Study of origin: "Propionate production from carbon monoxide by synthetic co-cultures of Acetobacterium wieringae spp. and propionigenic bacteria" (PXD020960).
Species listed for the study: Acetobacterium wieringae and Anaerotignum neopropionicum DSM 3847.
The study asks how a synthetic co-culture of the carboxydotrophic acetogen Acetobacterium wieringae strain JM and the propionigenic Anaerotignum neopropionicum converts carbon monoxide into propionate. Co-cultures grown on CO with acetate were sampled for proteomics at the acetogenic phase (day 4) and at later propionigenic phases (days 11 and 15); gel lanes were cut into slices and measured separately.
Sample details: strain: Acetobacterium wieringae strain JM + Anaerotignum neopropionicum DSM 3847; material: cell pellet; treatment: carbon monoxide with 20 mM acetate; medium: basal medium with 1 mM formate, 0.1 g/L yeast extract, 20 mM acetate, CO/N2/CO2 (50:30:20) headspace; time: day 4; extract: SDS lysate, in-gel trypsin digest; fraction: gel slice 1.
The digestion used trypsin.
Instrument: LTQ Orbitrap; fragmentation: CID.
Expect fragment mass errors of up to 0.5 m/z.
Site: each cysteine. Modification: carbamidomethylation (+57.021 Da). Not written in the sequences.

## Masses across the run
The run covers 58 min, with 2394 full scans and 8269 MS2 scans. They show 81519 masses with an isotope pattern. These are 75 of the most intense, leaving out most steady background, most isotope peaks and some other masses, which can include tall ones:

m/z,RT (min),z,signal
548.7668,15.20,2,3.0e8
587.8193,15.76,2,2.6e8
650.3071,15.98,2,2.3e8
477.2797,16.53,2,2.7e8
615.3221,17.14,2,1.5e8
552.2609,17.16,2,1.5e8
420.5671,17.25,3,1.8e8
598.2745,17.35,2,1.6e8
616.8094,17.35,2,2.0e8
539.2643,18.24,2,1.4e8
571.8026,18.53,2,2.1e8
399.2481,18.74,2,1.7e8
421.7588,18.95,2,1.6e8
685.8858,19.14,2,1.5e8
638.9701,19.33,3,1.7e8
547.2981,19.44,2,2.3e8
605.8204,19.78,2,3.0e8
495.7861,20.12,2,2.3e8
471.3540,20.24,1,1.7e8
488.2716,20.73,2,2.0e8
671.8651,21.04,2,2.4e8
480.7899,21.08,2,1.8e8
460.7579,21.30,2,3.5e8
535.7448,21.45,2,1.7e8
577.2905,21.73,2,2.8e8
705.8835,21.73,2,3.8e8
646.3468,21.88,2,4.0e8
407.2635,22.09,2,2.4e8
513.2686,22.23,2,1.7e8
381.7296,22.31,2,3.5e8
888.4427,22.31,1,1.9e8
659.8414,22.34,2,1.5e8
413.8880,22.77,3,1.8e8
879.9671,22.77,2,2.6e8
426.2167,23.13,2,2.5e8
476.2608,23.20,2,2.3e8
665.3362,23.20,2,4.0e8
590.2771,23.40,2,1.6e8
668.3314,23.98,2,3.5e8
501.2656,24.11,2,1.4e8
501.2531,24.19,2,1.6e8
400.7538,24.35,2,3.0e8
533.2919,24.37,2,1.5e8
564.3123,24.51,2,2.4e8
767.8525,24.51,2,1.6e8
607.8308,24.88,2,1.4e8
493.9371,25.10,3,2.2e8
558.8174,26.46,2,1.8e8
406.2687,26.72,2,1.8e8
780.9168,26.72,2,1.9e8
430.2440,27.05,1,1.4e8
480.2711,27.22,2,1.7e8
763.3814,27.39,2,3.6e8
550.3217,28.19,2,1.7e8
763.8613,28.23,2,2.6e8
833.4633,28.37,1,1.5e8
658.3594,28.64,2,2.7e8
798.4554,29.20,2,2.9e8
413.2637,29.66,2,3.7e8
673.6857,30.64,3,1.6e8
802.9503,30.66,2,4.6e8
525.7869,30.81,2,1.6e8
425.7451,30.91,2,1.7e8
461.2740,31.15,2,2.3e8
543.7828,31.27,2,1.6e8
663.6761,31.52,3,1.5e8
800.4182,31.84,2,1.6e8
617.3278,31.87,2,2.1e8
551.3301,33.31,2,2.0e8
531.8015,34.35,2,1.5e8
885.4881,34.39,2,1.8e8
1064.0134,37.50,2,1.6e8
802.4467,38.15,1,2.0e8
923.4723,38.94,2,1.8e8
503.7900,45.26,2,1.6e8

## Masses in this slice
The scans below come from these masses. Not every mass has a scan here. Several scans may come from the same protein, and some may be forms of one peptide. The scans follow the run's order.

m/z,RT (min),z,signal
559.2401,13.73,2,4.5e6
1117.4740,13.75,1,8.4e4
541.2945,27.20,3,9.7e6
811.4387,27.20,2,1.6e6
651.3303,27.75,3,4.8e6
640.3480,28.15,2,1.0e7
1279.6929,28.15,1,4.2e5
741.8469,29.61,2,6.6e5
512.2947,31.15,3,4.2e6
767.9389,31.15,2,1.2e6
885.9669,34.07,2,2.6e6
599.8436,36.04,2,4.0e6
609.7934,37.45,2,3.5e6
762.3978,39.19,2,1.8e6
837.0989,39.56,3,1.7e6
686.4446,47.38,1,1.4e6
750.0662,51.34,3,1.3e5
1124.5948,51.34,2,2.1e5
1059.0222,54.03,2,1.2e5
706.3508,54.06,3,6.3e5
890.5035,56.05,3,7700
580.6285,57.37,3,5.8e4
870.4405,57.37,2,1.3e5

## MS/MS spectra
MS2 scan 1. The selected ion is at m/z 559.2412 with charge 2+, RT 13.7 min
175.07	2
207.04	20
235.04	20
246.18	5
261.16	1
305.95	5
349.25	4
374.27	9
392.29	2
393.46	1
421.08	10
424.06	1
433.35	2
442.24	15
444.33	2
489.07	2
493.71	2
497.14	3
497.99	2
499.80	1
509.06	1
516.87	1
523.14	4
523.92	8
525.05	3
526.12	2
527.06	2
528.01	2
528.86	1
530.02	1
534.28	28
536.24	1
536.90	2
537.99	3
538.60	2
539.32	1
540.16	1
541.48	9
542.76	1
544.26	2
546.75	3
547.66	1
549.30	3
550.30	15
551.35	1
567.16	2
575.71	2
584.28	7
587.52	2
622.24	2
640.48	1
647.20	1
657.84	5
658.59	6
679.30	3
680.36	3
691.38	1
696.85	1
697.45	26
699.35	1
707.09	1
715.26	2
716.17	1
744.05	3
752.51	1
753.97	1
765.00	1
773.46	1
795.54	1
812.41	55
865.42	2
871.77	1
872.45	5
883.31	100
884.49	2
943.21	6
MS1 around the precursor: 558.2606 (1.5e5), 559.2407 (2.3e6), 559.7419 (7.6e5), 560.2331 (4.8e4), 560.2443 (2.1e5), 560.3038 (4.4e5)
Match: AYADYCQAR
Estimated probability: 99%
Annotation:
- 207.04: a2
- 235.04: b2
- 246.18: y2
- 349.25: y5 2+
- 374.27: y3
- 421.08: b4
- 442.24: y7 2+
- 523.92: y8 2+
- 534.28: y4
- 550.30: precursor-H2O 2+
- 584.28: b5
- 679.30: y5-H2O
- 680.36: y5-NH3
- 697.45: y5
- 812.41: y6
- 865.42: y7-H2O
- 872.45: b7
- 883.31: y7
- 884.49: y7 isotope
- 943.21: b8

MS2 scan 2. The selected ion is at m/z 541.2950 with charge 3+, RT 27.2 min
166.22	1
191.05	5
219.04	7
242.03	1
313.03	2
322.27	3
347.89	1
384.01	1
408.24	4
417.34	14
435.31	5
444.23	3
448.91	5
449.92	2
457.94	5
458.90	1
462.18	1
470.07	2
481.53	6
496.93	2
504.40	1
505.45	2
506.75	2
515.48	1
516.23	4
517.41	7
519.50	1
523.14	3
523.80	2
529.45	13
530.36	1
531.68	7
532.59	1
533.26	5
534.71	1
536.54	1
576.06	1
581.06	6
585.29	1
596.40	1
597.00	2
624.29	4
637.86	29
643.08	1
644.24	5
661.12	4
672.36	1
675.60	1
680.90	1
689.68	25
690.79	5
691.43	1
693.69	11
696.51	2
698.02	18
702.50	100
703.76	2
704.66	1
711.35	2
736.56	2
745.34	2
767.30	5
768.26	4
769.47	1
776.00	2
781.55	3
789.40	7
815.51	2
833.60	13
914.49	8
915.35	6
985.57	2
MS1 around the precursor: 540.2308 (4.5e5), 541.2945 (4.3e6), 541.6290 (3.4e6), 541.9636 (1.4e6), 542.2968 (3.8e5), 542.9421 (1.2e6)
Match: AFENAGAKPVTTIFR
Estimated probability: 99%
Annotation:
- 191.05: a2
- 219.04: b2
- 417.34: y7 2+ or y3-H2O
- 435.31: y3
- 481.53: y8 2+
- 516.23: b5-NH3
- 533.26: b5
- 581.06: y11 2+
- 637.86: y12 2+
- 693.69: y13-H2O 2+
- 702.50: y13 2+
- 736.56: y6
- 776.00: y14 2+
- 789.40: b8
- 833.60: y7

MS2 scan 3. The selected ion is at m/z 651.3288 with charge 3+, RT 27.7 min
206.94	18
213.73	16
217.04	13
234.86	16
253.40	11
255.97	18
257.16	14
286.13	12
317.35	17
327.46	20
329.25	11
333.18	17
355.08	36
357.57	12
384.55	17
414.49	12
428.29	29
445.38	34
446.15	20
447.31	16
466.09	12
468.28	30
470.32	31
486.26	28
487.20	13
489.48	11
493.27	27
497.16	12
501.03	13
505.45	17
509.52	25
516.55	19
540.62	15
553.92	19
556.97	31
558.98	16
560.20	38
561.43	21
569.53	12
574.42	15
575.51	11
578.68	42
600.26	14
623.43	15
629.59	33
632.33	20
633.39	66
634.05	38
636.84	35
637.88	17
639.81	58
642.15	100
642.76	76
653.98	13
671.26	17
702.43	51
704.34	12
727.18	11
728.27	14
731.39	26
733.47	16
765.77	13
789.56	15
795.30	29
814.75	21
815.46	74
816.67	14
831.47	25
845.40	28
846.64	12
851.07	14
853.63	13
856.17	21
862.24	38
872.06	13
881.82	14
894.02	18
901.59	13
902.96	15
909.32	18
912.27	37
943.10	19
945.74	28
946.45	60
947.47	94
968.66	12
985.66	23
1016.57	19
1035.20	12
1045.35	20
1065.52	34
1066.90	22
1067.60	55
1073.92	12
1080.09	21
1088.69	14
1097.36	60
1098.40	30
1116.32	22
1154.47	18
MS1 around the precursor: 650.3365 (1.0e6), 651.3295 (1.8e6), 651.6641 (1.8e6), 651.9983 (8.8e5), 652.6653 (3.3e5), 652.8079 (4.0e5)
Match: no confident match

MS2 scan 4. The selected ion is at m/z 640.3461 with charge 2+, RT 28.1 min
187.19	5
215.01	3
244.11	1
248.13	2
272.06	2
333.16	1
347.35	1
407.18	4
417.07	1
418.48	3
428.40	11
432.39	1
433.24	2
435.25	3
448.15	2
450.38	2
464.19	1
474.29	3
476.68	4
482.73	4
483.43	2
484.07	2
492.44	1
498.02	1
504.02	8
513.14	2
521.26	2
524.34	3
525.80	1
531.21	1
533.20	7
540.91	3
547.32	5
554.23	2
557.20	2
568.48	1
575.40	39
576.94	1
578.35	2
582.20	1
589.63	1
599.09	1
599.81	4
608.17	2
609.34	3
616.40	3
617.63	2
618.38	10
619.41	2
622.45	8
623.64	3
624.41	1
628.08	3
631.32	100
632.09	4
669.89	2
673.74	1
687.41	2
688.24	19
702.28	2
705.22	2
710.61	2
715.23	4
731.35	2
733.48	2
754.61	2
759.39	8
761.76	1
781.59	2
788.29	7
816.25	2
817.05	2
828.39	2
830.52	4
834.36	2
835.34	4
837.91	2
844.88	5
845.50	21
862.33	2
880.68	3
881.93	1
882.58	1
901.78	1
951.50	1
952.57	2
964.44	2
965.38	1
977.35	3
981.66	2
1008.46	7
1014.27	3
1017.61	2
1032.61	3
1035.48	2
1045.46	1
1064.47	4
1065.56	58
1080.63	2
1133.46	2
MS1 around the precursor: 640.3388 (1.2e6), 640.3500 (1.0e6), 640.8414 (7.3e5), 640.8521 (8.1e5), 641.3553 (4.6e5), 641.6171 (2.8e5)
Match: TIGYGGLAEAVTK
Estimated probability: 99%
Annotation:
- 187.19: a2
- 248.13: y2
- 407.18: a4
- 435.25: b4
- 474.29: b5-H2O
- 547.32: y5
- 618.38: y6
- 619.41: y6 isotope
- 631.32: precursor-H2O 2+
- 731.35: y7
- 845.50: y9
- 1008.46: y10
- 1032.61: b11
- 1065.56: y11

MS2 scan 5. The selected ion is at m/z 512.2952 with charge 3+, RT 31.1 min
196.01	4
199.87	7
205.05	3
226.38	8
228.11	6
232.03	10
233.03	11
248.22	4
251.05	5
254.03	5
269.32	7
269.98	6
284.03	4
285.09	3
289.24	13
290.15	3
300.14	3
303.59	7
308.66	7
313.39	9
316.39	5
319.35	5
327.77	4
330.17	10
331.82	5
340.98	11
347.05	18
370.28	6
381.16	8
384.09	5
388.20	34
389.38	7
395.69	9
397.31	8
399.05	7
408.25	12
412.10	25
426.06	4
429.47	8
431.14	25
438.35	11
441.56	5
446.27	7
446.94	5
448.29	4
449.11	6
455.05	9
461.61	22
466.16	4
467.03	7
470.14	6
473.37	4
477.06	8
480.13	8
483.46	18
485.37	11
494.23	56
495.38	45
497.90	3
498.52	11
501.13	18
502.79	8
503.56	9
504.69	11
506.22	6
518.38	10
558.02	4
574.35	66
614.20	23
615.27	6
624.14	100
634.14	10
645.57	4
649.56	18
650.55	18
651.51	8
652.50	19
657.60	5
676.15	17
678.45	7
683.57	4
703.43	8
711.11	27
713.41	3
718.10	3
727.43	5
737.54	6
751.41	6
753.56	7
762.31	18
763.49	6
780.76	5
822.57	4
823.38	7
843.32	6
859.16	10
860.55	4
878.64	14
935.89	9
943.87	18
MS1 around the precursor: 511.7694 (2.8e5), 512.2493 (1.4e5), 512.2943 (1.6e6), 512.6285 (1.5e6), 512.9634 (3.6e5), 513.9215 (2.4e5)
Match: ERPAPGDVVLLVGGR
Estimated probability: 99%
Annotation:
- 232.03: y2
- 289.24: y3
- 388.20: y4
- 389.38: y4 isotope
- 412.10: b8 2+
- 461.61: b9 2+
- 501.13: y5
- 574.35: b11 2+
- 614.20: y6
- 615.27: y6 isotope
- 624.14: b12 2+
- 652.50: b13 2+
- 703.43: y14 2+
- 713.41: y7

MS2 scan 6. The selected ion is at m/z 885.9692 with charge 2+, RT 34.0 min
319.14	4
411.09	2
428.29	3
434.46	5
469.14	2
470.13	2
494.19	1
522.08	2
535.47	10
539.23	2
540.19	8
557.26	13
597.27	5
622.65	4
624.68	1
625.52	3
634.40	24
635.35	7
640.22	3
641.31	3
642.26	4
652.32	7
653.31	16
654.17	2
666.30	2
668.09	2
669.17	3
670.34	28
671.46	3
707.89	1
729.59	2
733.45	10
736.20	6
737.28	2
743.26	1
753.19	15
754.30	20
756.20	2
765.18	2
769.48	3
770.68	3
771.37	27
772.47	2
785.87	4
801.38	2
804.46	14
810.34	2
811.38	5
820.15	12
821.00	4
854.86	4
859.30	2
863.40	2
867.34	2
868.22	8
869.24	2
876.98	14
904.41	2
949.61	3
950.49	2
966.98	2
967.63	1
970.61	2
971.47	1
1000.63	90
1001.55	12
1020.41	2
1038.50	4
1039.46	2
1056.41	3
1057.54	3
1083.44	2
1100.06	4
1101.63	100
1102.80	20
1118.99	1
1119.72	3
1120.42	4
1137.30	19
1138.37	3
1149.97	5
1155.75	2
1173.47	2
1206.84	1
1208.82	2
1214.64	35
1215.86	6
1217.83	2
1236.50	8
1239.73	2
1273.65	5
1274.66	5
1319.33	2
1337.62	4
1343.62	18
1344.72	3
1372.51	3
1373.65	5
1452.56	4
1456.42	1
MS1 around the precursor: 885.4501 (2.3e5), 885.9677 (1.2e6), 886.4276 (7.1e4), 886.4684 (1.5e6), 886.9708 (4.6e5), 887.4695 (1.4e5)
Match: AENLEITPVAVVTDSGR
Estimated probability: 99%
Annotation:
- 319.14: y3
- 411.09: b4-NH3
- 428.29: b4
- 535.47: y5
- 539.23: b5-H2O
- 540.19: b5-NH3
- 557.26: b5
- 634.40: y6
- 635.35: y6 isotope
- 642.26: a6
- 652.32: b6-H2O
- 653.31: b6-NH3
- 654.17: b6-NH3 isotope
- 670.34: b6
- 671.46: b6 isotope
- 733.45: y7
- 753.19: b7-H2O
- 754.30: b7-NH3
- 771.37: b7
- 772.47: b7 isotope
- 804.46: y8
- 876.98: precursor-H2O 2+
- 949.61: b9-H2O
- 1000.63: y10
- 1001.55: y10 isotope
- 1038.50: b10
- 1039.46: b10 isotope
- 1101.63: y11
- 1102.80: y11 isotope
- 1119.72: b11-H2O
- 1214.64: y12
- 1337.62: b13
- 1343.62: y13
- 1344.72: y13 isotope

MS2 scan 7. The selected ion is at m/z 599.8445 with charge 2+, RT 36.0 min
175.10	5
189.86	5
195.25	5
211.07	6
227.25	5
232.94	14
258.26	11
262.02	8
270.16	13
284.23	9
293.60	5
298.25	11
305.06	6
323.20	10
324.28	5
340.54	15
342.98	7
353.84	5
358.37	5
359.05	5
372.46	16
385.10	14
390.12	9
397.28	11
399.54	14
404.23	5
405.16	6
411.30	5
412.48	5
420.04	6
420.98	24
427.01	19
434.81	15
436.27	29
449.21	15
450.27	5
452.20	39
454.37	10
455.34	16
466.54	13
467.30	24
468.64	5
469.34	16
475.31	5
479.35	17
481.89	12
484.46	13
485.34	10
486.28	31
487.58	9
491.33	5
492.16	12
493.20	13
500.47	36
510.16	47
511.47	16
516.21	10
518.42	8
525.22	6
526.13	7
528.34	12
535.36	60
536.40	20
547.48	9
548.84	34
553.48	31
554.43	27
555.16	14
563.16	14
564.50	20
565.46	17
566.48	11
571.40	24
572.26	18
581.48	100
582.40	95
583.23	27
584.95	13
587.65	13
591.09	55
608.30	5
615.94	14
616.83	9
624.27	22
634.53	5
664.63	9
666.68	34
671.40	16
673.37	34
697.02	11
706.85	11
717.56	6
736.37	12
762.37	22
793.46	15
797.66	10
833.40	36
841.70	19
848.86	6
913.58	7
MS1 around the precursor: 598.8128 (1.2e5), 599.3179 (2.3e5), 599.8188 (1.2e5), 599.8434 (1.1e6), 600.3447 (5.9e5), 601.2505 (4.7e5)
Match: not identified

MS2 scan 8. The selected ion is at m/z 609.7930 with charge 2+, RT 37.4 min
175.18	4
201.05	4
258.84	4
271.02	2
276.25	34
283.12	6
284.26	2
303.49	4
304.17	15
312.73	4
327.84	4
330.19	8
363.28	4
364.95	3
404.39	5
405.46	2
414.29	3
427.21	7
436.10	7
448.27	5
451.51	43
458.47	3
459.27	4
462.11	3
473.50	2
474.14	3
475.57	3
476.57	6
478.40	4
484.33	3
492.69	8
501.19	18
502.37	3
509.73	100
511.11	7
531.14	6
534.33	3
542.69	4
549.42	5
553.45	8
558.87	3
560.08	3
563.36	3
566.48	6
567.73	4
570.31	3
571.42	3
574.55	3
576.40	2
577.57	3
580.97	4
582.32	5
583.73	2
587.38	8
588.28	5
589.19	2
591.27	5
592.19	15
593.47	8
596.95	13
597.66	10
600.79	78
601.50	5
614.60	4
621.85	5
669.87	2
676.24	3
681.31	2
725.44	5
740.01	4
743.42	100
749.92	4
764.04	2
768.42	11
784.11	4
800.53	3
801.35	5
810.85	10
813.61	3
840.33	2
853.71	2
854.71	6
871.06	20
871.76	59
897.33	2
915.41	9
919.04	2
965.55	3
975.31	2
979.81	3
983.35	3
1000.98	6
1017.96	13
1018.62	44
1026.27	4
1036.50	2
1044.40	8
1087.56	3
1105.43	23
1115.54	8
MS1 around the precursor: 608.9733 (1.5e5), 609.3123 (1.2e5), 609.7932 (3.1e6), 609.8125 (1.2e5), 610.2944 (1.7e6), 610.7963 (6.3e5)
Match: LSFQEYFER
Estimated probability: 99%
Annotation:
- 175.18: y1
- 201.05: b2
- 304.17: y2
- 330.19: b3-H2O
- 451.51: y3
- 459.27: b4-NH3
- 509.73: y7 2+
- 553.45: y8 2+
- 587.38: b5-H2O
- 600.79: precursor-H2O 2+
- 725.44: y5-H2O
- 743.42: y5
- 768.42: b6
- 871.76: y6
- 915.41: b7
- 1018.62: y7
- 1044.40: b8
- 1087.56: y8-H2O
- 1105.43: y8

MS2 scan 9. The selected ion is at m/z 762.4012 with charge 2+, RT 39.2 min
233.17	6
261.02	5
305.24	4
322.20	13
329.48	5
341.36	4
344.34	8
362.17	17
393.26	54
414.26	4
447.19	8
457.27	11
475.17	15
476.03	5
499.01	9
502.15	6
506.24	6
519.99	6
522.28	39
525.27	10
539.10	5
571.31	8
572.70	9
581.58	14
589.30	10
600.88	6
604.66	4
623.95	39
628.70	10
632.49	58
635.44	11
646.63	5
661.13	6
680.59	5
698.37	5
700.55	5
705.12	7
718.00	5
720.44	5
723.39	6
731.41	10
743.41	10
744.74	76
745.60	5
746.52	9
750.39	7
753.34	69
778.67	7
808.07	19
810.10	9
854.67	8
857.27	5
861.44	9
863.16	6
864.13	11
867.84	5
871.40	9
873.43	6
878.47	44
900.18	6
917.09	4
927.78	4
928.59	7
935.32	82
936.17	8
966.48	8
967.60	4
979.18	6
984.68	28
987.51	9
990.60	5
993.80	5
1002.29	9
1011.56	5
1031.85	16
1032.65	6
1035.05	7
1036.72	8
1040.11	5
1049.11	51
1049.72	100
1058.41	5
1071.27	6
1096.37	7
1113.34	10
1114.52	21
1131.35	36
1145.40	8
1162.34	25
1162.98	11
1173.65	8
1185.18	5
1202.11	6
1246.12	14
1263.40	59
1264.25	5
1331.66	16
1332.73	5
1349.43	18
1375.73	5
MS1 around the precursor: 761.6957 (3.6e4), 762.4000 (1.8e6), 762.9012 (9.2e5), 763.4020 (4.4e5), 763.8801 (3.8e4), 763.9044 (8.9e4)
Match: FITLNGDQLEAFR
Estimated probability: 99%
Annotation:
- 233.17: a2
- 261.02: b2
- 322.20: y2
- 362.17: b3
- 393.26: y3
- 447.19: a4
- 457.27: b4-H2O
- 475.17: b4
- 476.03: b4 isotope
- 522.28: y4
- 525.27: y9 2+
- 571.31: b5-H2O
- 572.70: y10-H2O 2+
- 581.58: y10 2+
- 589.30: b5
- 632.49: y11 2+
- 635.44: y5
- 753.34: precursor-H2O 2+
- 861.44: y7-NH3 or a8
- 871.40: b8-H2O
- 878.47: y7
- 935.32: y8
- 936.17: y8 isotope
- 1002.29: b9
- 1049.72: y9
- 1113.34: b10-H2O
- 1114.52: b10-NH3
- 1131.35: b10
- 1145.40: y10-NH3
- 1162.34: y10
- 1263.40: y11
- 1264.25: y11 isotope
- 1331.66: b12-H2O
- 1332.73: b12-H2O isotope
- 1349.43: b12

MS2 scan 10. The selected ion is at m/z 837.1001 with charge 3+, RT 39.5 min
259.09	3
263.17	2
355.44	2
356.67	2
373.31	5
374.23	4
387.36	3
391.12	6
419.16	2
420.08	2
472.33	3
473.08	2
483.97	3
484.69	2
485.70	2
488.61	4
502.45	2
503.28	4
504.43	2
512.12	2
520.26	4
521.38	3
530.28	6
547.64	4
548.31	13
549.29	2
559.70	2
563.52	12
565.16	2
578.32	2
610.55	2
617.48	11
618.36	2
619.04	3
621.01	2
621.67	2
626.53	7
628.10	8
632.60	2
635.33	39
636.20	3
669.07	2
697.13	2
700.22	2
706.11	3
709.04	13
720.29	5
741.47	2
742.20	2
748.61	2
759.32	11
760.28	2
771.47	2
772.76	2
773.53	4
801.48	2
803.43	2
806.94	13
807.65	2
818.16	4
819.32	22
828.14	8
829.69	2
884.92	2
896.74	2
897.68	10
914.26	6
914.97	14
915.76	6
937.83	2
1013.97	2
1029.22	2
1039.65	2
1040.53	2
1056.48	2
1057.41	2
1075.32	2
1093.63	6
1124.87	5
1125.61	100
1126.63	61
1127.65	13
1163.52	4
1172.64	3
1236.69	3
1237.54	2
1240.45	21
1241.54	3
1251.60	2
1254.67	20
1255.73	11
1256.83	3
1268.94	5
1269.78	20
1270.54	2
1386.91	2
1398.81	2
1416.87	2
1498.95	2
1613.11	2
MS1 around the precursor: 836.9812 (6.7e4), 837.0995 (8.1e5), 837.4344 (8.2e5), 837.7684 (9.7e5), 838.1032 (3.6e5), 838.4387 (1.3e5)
Match: LAKPQVFIPVFPGTNCEYDSVK
Estimated probability: 70%
Annotation:
- 520.26: b5-H2O
- 621.01: b11 2+
- 635.33: y11 2+
- 709.04: y12 2+
- 806.94: y14 2+
- 897.68: b8
- 1093.63: b10
- 1172.64: y10
- 1251.60: y11-H2O
- 1269.78: y11

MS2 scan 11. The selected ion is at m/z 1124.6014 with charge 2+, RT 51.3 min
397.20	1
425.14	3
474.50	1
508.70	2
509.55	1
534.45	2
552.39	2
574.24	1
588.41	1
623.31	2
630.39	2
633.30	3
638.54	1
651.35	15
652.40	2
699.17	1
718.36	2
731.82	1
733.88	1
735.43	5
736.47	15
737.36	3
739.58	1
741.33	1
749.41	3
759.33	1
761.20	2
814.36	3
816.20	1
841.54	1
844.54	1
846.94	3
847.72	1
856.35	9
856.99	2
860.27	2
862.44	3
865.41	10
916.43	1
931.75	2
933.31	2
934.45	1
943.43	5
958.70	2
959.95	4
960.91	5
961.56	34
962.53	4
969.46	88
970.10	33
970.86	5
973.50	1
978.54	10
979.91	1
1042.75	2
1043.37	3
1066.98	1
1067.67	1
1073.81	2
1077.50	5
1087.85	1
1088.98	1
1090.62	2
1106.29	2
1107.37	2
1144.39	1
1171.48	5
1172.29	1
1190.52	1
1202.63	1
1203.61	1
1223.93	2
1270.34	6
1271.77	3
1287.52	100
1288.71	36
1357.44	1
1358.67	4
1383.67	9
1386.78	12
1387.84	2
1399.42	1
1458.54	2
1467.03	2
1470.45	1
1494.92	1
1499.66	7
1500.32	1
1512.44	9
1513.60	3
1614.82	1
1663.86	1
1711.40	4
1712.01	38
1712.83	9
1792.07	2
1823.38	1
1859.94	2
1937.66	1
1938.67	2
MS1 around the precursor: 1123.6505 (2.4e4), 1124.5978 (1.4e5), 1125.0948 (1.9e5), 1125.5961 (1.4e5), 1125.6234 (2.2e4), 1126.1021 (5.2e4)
Match: YFPEPDLVPIVLEPSYIEK
Estimated probability: 99%
Annotation:
- 718.36: y6-H2O
- 736.47: y6
- 737.36: y6 isotope
- 749.41: b6
- 856.35: y15 2+
- 862.44: b7
- 865.41: y7
- 943.43: b8-H2O
- 961.56: b8
- 962.53: b8 isotope
- 969.46: y17 2+
- 978.54: y8
- 1077.50: y9
- 1171.48: b10
- 1172.29: b10 isotope
- 1287.52: y11
- 1288.71: y11 isotope
- 1383.67: b12
- 1386.78: y12
- 1387.84: y12 isotope
- 1499.66: y13
- 1512.44: b13
- 1513.60: b13 isotope
- 1712.01: y15
- 1712.83: y15 isotope

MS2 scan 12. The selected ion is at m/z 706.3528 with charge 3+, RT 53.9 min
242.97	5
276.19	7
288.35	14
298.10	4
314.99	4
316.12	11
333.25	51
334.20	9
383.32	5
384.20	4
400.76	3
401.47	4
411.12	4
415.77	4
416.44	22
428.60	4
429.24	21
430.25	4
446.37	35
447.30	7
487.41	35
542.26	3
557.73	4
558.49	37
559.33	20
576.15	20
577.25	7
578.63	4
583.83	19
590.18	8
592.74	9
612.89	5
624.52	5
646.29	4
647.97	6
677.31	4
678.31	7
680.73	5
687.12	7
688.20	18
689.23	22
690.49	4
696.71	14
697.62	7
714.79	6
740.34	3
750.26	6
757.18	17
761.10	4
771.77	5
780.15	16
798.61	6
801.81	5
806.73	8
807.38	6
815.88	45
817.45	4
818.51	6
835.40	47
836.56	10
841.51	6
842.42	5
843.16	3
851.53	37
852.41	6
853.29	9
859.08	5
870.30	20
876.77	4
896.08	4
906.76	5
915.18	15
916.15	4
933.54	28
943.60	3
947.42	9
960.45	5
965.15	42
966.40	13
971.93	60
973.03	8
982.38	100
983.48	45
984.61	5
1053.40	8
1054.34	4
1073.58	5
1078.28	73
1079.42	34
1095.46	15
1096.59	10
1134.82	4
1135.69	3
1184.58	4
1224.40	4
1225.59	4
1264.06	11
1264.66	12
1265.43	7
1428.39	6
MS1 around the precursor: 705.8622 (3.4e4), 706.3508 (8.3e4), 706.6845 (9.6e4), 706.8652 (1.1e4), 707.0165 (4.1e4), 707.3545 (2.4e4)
Match: NQSAQDIINSIDEMAAQIR
Estimated probability: 99%
Annotation:
- 288.35: y2
- 383.32: b4-H2O
- 416.44: y3
- 487.41: y4
- 558.49: y5
- 583.83: b11-H2O 2+
- 592.74: b11 2+
- 624.52: y11 2+
- 689.23: y6
- 815.88: b15 2+
- 818.51: y7
- 851.53: b16 2+
- 859.08: y15 2+
- 870.30: b8
- 933.54: y8
- 971.93: b18 2+
- 1184.58: b11

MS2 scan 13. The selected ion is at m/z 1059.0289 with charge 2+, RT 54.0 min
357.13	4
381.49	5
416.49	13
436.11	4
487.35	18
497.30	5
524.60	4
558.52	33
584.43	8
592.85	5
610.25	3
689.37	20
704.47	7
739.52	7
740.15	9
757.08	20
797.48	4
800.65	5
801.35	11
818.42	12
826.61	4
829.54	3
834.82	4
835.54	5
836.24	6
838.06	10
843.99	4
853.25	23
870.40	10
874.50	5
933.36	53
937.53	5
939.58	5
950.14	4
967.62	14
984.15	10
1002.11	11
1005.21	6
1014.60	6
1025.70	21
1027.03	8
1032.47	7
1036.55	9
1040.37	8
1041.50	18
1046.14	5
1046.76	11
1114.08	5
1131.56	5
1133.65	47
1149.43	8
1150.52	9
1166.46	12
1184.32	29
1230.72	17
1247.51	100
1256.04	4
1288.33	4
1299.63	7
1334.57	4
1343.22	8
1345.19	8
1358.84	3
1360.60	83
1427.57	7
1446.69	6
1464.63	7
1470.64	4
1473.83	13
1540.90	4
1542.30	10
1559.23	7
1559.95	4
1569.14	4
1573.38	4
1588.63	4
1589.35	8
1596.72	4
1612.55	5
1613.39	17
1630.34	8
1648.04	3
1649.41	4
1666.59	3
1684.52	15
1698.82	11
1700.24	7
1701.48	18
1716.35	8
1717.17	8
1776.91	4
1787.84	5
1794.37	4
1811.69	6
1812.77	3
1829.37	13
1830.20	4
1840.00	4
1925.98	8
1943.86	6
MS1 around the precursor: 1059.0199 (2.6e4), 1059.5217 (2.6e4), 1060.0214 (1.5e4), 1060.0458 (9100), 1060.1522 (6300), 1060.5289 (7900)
The same neutral mass as scan 12, in a different charge state and at about the same time. Shared peaks include that scan's b8, y3, y4, y5, y6, y7 and y8.
Match: NQSAQDIINSIDEMAAQIR
Estimated probability: 90%
Annotation:
- 416.49: y3
- 487.35: y4
- 558.52: y5
- 689.37: y6
- 739.52: b7-H2O
- 740.15: b7-NH3
- 757.08: b7
- 801.35: y7-NH3
- 818.42: y7
- 853.25: b8-NH3
- 870.40: b8
- 933.36: y8
- 967.62: b9-NH3
- 1002.11: y18 2+
- 1046.76: y9
- 1133.65: y10
- 1166.46: b11-H2O
- 1247.51: y11
- 1299.63: b12
- 1360.60: y12
- 1473.83: y13
- 1698.82: y15-H2O
- 1787.84: y16
- 1811.69: b17-H2O
- 1925.98: b18-NH3

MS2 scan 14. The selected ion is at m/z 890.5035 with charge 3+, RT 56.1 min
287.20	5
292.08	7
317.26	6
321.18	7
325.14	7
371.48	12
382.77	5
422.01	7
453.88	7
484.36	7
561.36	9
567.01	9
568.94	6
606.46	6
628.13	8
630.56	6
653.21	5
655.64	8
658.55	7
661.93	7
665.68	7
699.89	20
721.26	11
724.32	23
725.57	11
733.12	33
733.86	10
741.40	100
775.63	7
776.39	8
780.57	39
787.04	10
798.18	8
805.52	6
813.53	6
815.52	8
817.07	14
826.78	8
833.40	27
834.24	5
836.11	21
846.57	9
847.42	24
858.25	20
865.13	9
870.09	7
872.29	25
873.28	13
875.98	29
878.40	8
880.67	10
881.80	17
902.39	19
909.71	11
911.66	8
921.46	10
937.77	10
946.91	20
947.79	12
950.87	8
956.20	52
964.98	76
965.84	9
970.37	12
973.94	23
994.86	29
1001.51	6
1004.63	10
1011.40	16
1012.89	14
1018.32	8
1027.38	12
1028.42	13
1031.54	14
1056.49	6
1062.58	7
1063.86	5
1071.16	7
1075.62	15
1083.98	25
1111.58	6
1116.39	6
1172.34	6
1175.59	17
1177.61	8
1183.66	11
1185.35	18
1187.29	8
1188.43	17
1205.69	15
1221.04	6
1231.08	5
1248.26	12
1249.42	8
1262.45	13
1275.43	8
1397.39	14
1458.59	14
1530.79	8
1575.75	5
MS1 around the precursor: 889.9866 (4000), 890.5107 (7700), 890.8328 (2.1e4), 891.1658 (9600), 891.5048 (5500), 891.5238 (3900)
Match: SSESLLQLFSLPLDKNGVPDLVAVK
Estimated probability: 95%
Annotation:
- 317.26: y3
- 733.12: y14 2+
- 741.40: y7
- 780.57: y15-H2O 2+
- 833.40: y16 2+
- 858.25: b8
- 956.20: b18-H2O 2+
- 964.98: b18 2+
- 1004.63: b19-H2O 2+
- 1011.40: y10
- 1027.38: y19 2+
- 1071.16: b20 2+
- 1083.98: y20 2+
- 1177.61: b22 2+ or a11
- 1183.66: y22 2+
- 1188.43: b11-NH3
- 1205.69: b11
- 1248.26: y23 2+
- 1262.45: b24 2+
- 1530.79: b14

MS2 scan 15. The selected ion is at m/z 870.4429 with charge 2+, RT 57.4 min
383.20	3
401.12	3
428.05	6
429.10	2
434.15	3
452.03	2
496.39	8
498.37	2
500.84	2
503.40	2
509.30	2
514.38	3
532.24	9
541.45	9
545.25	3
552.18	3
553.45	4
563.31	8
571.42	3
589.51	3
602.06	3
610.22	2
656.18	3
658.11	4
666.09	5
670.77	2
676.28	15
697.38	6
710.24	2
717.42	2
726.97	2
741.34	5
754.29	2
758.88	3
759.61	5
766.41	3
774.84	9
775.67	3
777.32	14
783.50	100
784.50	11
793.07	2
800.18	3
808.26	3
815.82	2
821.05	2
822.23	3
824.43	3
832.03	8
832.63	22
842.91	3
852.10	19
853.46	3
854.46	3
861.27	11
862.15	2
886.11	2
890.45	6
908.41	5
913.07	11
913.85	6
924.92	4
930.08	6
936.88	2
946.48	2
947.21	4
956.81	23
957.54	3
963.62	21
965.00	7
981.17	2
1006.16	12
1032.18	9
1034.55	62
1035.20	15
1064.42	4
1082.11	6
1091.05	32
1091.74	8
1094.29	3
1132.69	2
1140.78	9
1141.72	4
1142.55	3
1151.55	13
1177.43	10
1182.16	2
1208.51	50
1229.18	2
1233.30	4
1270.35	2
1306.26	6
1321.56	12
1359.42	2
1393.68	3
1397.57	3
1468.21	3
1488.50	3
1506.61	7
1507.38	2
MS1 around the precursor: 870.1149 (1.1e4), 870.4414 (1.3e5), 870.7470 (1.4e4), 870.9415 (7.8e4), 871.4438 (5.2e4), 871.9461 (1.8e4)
Match: SSPFLGGMMGVLESLSK
Estimated probability: 99%
Annotation:
- 401.12: b4-H2O
- 434.15: y4
- 532.24: b5
- 545.25: y5-H2O
- 563.31: y5
- 676.28: y6
- 777.32: b8
- 783.50: y15 2+
- 832.63: y8
- 861.27: precursor-H2O 2+
- 890.45: b9-H2O
- 908.41: b9
- 963.62: y9
- 1064.42: b11
- 1151.55: y11
- 1177.43: b12
- 1208.51: y12
- 1321.56: y13
- 1393.68: b14
- 1506.61: b15

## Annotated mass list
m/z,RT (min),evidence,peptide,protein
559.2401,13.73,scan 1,AYADYCQAR,Phosphoribosylformylglycinamidine synthase (A0A5D0WIR1)
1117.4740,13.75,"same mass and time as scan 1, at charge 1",AYADYCQAR,Phosphoribosylformylglycinamidine synthase (A0A5D0WIR1)
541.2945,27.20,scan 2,AFENAGAKPVTTIFR,Phosphoribosylformylglycinamidine synthase (A0A5D0WIR1)
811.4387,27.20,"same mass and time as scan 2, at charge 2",AFENAGAKPVTTIFR,Phosphoribosylformylglycinamidine synthase (A0A5D0WIR1)
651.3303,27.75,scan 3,unknown,-
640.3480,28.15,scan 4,TIGYGGLAEAVTK,Phosphoribosylformylglycinamidine synthase (A0A5D0WIR1)
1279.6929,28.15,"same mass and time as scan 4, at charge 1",TIGYGGLAEAVTK,Phosphoribosylformylglycinamidine synthase (A0A5D0WIR1)
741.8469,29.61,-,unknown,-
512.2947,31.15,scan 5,ERPAPGDVVLLVGGR,Phosphoribosylformylglycinamidine synthase (A0A5D0WIR1)
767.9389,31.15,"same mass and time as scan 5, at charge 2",ERPAPGDVVLLVGGR,Phosphoribosylformylglycinamidine synthase (A0A5D0WIR1)
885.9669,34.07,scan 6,AENLEITPVAVVTDSGR,Phosphoribosylformylglycinamidine synthase (A0A5D0WIR1)
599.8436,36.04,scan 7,unknown,-
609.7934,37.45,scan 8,LSFQEYFER,Phosphoribosylformylglycinamidine synthase (A0A5D0WIR1)
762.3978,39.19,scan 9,FITLNGDQLEAFR,Phosphoribosylformylglycinamidine synthase (A0A5D0WIR1)
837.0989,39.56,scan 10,LAKPQVFIPVFPGTNCEYDSVK (uncertain),"Phosphoribosylformylglycinamidine synthase (A0A5D0WIR1), if the peptide is right"
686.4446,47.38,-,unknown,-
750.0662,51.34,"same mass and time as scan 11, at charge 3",YFPEPDLVPIVLEPSYIEK,Aspartyl/glutamyl-tRNA(Asn/Gln) amidotransferase subunit B (A0A1F2PGG8)
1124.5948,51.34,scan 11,YFPEPDLVPIVLEPSYIEK,Aspartyl/glutamyl-tRNA(Asn/Gln) amidotransferase subunit B (A0A1F2PGG8)
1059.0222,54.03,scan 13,NQSAQDIINSIDEMAAQIR,Phosphoribosylformylglycinamidine synthase (A0A5D0WIR1)
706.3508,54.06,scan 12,NQSAQDIINSIDEMAAQIR,Phosphoribosylformylglycinamidine synthase (A0A5D0WIR1)
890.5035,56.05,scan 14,SSESLLQLFSLPLDKNGVPDLVAVK,Phosphoribosylformylglycinamidine synthase (A0A5D0WIR1)
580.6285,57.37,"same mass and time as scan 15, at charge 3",SSPFLGGMMGVLESLSK,Phosphoribosylformylglycinamidine synthase (A0A5D0WIR1)
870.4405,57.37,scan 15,SSPFLGGMMGVLESLSK,Phosphoribosylformylglycinamidine synthase (A0A5D0WIR1)

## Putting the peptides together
- Scans 1, 2, 4, 5, 6, 8, 9, 12, 13, 14 and 15: 10 peptides of Phosphoribosylformylglycinamidine synthase (FXB42_14265, A0A5D0WIR1). These scans cover residues 169-181, 251-259, 437-451, 571-587, 719-735, 748-756, 825-849, 869-881 and 1005-1038 of its 1249 residues. Scan 10 may belong here too.